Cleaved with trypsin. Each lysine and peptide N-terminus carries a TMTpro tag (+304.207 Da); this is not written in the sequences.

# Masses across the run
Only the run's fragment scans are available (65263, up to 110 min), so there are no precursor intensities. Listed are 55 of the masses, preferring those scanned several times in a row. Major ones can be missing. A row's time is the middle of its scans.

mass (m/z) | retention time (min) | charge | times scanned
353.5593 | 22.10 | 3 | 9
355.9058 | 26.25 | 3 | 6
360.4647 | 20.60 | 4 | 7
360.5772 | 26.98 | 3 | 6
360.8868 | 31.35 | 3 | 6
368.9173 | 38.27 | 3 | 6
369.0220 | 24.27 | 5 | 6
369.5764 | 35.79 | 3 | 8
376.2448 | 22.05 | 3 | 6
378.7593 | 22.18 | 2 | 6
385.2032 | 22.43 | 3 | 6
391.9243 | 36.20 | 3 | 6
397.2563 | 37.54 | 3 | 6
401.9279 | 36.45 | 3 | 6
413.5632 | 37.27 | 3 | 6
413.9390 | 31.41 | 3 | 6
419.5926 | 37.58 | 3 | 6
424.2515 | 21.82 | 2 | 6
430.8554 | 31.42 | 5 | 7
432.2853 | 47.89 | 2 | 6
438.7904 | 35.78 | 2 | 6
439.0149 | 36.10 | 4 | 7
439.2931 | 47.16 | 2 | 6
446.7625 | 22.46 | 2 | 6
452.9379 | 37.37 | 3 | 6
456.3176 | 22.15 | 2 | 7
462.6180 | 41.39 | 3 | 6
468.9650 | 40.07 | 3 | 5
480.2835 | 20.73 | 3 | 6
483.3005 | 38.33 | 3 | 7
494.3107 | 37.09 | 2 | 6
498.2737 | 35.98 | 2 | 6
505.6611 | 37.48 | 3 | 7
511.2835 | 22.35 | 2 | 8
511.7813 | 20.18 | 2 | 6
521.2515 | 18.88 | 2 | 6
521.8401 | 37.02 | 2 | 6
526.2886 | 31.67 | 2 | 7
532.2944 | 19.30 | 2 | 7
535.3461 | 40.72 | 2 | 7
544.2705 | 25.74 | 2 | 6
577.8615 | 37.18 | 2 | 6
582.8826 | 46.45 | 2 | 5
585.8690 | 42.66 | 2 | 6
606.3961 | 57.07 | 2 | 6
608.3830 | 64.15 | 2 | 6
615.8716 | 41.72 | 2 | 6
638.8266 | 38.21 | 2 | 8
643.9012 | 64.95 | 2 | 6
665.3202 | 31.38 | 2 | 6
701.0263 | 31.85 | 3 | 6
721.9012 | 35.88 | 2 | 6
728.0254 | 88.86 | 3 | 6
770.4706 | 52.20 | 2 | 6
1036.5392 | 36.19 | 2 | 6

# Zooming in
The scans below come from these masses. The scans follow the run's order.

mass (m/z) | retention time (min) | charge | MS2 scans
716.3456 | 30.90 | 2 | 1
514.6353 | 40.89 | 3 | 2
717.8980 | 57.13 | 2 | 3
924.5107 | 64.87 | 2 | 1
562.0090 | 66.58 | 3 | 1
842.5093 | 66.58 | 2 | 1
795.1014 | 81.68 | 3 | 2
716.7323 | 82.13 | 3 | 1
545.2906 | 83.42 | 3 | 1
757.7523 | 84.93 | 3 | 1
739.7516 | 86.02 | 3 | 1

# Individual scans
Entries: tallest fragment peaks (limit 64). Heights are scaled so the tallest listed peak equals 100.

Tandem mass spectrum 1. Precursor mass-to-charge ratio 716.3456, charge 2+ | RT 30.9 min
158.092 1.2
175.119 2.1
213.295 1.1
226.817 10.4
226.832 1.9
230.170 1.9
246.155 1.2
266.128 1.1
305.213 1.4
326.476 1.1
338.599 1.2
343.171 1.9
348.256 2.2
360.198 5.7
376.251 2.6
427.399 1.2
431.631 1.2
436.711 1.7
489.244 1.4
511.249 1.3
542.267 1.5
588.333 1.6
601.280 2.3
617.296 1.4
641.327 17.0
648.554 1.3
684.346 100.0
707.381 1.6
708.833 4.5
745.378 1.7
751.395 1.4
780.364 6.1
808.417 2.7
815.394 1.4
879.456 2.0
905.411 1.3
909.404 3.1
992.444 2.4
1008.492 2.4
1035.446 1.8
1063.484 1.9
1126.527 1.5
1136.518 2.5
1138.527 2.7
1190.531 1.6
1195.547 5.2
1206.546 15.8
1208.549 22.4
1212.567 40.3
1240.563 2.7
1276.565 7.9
Ions assigned: y1 = 175.119; y2 = 246.155; y3 = 360.198; y4 = 489.244; y6 = 617.296; y7 = 780.364; y8 = 909.404; b1 = 376.251; b4 = 815.394; y1-NH3 = 158.092; y3-NH3 = 343.171; y5-H2O = 542.267; y9-CH4SO = 992.444; b3-CH4SO = 588.333; b4-CH4SO = 751.395; b5-CH4SO = 808.417; b6-CH4SO = 879.456; b7-CH4SO = 1008.492; a1 = 348.256; p-CH4SO²⁺ = 684.346; cleaved tag = 305.213
Leading candidate: AM(ox)EYGAENAR (probable, 90%)

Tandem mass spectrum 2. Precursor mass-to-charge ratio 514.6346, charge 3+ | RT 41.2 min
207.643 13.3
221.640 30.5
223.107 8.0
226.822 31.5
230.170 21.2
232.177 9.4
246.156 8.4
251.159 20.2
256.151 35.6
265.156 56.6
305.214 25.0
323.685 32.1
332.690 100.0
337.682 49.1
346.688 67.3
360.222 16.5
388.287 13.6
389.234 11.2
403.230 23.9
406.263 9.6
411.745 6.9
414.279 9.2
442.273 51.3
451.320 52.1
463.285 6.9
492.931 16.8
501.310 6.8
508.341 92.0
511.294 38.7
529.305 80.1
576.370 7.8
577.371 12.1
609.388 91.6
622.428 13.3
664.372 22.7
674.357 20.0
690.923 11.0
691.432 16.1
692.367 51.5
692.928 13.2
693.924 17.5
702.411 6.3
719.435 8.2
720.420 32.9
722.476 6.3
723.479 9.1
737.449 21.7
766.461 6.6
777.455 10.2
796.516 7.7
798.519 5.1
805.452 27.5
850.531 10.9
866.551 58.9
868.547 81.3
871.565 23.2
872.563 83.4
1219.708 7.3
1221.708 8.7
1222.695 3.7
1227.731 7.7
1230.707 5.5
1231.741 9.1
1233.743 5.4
Ions assigned: y1 = 451.320; y2 = 508.341; y3 = 609.388; y4 = 737.449; y5 = 850.531; b1 = 442.273; b1²⁺ = 221.640; b2 = 529.305; b2²⁺ = 265.156; b3 = 692.367; b3²⁺ = 346.688; b4 = 805.452; b4²⁺ = 403.230; y4-H2O = 719.435; y4-NH3 = 720.420; y4-H2O²⁺ = 360.222; b2-H2O = 511.294; b2-H2O²⁺ = 256.151; b3-H2O = 674.357; b3-H2O²⁺ = 337.682; a1 = 414.279; a2 = 501.310; a3 = 664.372; a4 = 777.455; cleaved tag = 305.214
Leading candidate: HSYLQTGK (confident, 99%)

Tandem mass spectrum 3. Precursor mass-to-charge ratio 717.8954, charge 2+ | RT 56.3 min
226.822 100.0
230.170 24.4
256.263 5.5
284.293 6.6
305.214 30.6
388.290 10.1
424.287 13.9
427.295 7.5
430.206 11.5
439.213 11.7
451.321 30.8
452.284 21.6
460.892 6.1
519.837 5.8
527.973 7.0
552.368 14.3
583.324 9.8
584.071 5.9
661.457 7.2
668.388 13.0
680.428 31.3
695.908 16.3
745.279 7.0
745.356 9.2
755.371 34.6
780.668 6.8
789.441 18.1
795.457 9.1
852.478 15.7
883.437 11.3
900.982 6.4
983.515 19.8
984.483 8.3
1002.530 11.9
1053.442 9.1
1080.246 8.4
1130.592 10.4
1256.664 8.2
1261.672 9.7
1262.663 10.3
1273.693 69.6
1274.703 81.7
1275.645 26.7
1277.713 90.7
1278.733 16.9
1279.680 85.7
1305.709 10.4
Ions assigned: y1 = 451.321; y2 = 552.368; y4 = 680.428; y5 = 795.457; y6 = 852.478; y7 = 983.515; b1 = 452.284; b2 = 583.324; b4 = 755.371; b6 = 883.437; b7 = 984.483; a1 = 424.287; cleaved tag = 305.214
Leading candidate: FMGDGATK (confident, 99%)

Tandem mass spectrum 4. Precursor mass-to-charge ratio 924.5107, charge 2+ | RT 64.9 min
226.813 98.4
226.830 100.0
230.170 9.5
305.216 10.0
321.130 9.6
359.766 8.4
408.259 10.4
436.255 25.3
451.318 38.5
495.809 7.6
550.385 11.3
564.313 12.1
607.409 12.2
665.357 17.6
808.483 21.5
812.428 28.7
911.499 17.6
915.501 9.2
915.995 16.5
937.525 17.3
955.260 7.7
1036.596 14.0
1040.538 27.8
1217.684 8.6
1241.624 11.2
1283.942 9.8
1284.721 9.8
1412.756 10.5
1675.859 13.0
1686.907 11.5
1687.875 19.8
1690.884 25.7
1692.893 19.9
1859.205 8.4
Ions assigned: y1 = 451.318; y2 = 550.385; y3 = 607.409; y5 = 808.483; y6 = 937.525; y7 = 1036.596; y9 = 1284.721; y10 = 1412.756; b1 = 436.255; b2 = 564.313; b3 = 665.357; b4 = 812.428; b5 = 911.499; b6 = 1040.538; b8 = 1241.624; a1 = 408.259; p-H2O²⁺ = 915.501; p-NH3²⁺ = 915.995; cleaved tag = 305.216
Leading candidate: MQTFVESNGVK (confident, 99%)

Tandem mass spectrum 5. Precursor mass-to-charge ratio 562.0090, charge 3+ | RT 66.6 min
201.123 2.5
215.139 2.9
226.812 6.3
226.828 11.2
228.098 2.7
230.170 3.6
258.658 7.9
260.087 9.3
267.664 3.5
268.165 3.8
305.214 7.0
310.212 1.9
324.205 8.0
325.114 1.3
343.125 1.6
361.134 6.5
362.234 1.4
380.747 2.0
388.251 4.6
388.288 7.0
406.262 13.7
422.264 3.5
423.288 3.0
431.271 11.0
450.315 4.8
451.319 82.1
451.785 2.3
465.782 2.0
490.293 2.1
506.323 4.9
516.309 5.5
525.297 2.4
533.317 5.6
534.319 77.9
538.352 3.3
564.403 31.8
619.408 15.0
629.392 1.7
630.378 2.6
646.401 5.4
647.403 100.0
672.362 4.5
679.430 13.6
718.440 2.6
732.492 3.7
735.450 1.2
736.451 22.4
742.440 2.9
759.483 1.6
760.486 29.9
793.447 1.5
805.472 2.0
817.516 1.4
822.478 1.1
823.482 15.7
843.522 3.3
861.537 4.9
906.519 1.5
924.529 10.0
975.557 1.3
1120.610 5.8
Ions assigned: y1 = 451.319; y2 = 564.403; y3 = 679.430; y4 = 736.451; y5 = 823.482; y6 = 924.529; b1 = 406.262; b2 = 534.319; b3 = 647.403; b4 = 760.486; b5 = 861.537; b8 = 1120.610; y4-H2O = 718.440; y5-H2O = 805.472; y6-H2O = 906.519; b2-H2O = 516.309; b3-H2O = 629.392; b3-NH3 = 630.378; b5-H2O = 843.522; a2 = 506.323; a3 = 619.408; a4 = 732.492; LT internal = 215.139; SGD internal = 260.087; TSGD internal = 361.134; cleaved tag = 305.214
Leading candidate: TQLLTSGDLK (confident, 99%)

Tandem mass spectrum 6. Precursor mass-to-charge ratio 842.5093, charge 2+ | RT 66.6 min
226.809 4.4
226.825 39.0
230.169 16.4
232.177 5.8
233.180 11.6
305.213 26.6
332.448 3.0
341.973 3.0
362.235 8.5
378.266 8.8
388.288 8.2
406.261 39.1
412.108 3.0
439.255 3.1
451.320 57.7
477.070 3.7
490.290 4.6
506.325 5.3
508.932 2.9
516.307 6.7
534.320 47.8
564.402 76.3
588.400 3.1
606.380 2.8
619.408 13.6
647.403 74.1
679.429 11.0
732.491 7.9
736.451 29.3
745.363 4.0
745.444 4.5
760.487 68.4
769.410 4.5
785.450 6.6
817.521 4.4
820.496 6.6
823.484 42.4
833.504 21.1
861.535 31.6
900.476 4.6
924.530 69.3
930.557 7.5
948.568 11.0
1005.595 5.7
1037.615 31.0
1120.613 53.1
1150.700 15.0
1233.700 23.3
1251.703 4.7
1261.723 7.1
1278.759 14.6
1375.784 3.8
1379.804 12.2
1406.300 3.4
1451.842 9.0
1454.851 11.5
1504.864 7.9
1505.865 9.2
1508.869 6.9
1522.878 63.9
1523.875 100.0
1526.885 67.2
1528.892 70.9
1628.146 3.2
The same neutral mass as scan 5, in a different charge state and at about the same time. Shared peaks include scan 5's b5, b8, y1, y2, y3, y4, y5 and y6.
Ions assigned: y1 = 451.320; y2 = 564.402; y3 = 679.429; y4 = 736.451; y5 = 823.484; y6 = 924.530; y7 = 1037.615; y8 = 1150.700; y9 = 1278.759; b1 = 406.261; b2 = 534.320; b3 = 647.403; b4 = 760.487; b5 = 861.535; b6 = 948.568; b7 = 1005.595; b8 = 1120.613; b9 = 1233.700; y9-NH3 = 1261.723; b2-H2O = 516.307; b6-H2O = 930.557; a1 = 378.266; a2 = 506.325; a3 = 619.408; a4 = 732.491; p-H2O²⁺ = 833.504; cleaved tag = 305.213
Leading candidate: TQLLTSGDLK (confident, 99%)

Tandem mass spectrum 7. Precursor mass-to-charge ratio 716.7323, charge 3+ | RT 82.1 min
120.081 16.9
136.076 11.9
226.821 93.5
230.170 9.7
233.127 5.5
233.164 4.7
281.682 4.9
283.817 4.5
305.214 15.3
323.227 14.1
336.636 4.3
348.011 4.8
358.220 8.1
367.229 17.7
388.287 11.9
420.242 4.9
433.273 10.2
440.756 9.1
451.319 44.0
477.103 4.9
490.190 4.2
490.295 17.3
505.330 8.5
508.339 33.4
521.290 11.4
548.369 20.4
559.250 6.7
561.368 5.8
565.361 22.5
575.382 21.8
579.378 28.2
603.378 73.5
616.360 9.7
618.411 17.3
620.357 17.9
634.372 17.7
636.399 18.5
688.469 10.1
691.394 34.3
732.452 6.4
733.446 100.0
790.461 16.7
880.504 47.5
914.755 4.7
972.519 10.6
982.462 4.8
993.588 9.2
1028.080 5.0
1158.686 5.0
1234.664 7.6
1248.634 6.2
Ions assigned: y1 = 451.319; y2 = 565.361; y3 = 636.399; y4²⁺ = 367.229; b1 = 420.242; b3 = 634.372; b4 = 733.446; b5 = 880.504; b6 = 993.588; b3-H2O = 616.360; b9-H2O = 1234.664; a2 = 505.330; F immonium = 120.081; Y immonium = 136.076; cleaved tag = 305.214
Leading candidate: DLTVFIGDSYPANK (confident, 99%)

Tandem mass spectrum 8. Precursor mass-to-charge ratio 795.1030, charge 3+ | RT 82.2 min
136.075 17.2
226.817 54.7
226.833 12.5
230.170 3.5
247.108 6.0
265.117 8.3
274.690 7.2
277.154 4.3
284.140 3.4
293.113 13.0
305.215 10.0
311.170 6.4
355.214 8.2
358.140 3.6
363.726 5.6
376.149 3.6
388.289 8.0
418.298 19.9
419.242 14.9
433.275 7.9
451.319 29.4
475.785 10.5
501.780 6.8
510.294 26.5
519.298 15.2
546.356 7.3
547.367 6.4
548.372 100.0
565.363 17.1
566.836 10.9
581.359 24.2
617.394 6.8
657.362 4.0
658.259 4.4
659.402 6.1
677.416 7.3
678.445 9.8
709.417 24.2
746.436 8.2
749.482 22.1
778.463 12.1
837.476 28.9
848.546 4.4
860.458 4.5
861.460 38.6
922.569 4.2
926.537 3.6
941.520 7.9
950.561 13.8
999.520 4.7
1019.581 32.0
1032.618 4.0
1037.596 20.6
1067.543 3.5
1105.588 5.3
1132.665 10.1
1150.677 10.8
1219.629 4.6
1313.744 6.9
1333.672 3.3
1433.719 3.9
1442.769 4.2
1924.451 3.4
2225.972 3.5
Ions assigned: y1 = 451.319; y2 = 548.372; y2²⁺ = 274.690; y3 = 677.416; y4 = 778.463; y5 = 941.520; b1 = 418.298; b2 = 581.359; b3 = 709.417; b4 = 837.476; b5 = 950.561; b6 = 1037.596; b7 = 1150.677; b8 = 1313.744; b9 = 1442.769; y3-H2O = 659.402; b6-H2O = 1019.581; b7-H2O = 1132.665; a5 = 922.569; YT-H2O internal = 247.108; YT internal = 265.117; IY internal = 277.154; YE internal = 293.113; Y immonium = 136.075; cleaved tag = 305.215
Leading candidate: LYQQLSIYEYTEPK (confident, 99%)

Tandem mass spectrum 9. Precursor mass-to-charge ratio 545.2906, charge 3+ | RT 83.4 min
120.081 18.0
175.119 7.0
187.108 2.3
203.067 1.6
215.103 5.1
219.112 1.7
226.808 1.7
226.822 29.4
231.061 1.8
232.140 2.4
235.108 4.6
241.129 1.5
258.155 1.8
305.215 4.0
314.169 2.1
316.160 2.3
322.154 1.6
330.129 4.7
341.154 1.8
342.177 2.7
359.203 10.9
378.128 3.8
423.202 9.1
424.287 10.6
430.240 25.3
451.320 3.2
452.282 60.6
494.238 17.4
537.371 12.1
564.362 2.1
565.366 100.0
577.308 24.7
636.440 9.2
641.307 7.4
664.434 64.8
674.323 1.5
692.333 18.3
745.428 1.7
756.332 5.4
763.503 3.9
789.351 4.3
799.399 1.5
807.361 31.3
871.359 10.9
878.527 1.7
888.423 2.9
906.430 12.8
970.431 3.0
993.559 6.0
Ions assigned: y1 = 175.119; y2 = 322.154; y3 = 423.202; y4 = 494.238; y5 = 641.307; y6 = 756.332; y7 = 871.359; y8 = 970.431; b1 = 452.282; b2 = 565.366; b3 = 664.434; b4 = 763.503; b5 = 878.527; b6 = 993.559; y2-CH4SO = 258.155; y3-CH4SO = 359.203; y4-CH4SO = 430.240; y5-CH4SO = 577.308; y6-CH4SO = 692.333; y7-CH4SO = 807.361; y8-CH4SO = 906.430; a1 = 424.287; a2 = 537.371; a3 = 636.440; VD-CO internal = 187.108; DD-CO internal = 203.067; VD internal = 215.103; FA internal = 219.112; DD internal = 231.061; VVD internal = 314.169; VDD internal = 330.129; DDF internal = 378.128; F immonium = 120.081; cleaved tag = 305.215
Leading candidate: FLVVDDFATM(ox)R (confident, 99%)

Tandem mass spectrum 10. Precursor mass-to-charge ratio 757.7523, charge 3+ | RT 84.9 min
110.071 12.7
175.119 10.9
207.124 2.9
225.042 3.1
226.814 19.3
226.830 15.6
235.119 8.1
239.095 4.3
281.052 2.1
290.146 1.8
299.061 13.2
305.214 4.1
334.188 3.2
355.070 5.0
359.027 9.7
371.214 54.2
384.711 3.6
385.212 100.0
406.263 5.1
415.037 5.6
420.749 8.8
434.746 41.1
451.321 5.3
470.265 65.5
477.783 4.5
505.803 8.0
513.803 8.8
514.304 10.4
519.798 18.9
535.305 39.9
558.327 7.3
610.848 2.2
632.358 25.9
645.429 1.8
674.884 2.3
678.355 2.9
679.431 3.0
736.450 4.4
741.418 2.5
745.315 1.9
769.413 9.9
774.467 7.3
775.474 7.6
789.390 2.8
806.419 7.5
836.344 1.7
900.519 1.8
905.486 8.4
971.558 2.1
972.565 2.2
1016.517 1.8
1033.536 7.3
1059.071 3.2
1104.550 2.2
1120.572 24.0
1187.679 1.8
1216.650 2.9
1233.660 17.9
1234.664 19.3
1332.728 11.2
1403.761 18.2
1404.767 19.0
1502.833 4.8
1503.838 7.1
Ions assigned: y1 = 175.119; y2 = 290.146; y5 = 678.355; y6 = 806.419; y7 = 905.486; y8 = 1033.536; y9 = 1120.572; y10 = 1233.660; y11 = 1332.728; y12 = 1403.761; y13 = 1502.833; b1 = 406.263; b2 = 535.305; b3 = 632.358; b4 = 769.413; b4²⁺ = 385.212; b5²⁺ = 434.746; b6²⁺ = 470.265; b7²⁺ = 519.798; y6-NH3 = 789.390; y8-NH3 = 1016.517; b9-H2O²⁺ = 610.848; b10-H2O²⁺ = 674.884; a4 = 741.418; PH-CO internal = 207.124; PH internal = 235.119; PHV internal = 334.188; H immonium = 110.071; cleaved tag = 305.214; y10 13C = 1234.664; y12 13C = 1404.767; y13 13C = 1503.838
Leading candidate: TEPHVAVLSQVQQFLDR (confident, 99%)

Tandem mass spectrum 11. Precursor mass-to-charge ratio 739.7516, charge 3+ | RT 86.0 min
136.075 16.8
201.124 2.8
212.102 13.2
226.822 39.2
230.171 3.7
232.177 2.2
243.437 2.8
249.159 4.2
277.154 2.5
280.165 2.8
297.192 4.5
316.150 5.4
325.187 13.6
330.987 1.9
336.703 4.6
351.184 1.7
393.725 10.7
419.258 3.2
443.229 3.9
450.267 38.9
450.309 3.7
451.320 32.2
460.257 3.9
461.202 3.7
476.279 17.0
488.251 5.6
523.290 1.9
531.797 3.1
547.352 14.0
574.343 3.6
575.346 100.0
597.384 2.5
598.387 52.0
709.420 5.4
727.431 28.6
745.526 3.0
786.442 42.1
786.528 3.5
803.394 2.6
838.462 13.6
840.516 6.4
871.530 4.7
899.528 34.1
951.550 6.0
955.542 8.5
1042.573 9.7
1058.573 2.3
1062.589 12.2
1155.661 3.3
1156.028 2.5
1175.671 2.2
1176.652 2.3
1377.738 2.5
Ions assigned: y1 = 451.320; y2 = 598.387; y3 = 727.431; y4 = 840.516; y5 = 955.542; y6 = 1042.573; y7 = 1155.661; b1 = 419.258; b2 = 476.279; b3 = 575.346; b5 = 786.442; b6 = 899.528; b7 = 1062.589; b8 = 1175.671; b10 = 1377.738; y3-H2O = 709.420; a3 = 547.352; a6 = 871.530; LS internal = 201.124; PN internal = 212.102; LY-CO internal = 249.159; LY internal = 277.154; LSD internal = 316.150; PNL internal = 325.187; PNLY internal = 488.251; Y immonium = 136.075
Leading candidate: NGVPNLYLSDLEFK (confident, 99%)

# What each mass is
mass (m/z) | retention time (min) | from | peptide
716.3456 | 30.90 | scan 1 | AM(ox)EYGAENAR
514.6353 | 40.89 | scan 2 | HSYLQTGK
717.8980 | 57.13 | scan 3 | FMGDGATK
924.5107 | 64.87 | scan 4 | MQTFVESNGVK
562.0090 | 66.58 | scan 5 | TQLLTSGDLK
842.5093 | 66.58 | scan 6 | TQLLTSGDLK
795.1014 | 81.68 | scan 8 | LYQQLSIYEYTEPK
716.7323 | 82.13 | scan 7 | DLTVFIGDSYPANK
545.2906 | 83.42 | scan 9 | FLVVDDFATM(ox)R
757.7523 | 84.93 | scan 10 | TEPHVAVLSQVQQFLDR
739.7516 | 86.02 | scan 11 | NGVPNLYLSDLEFK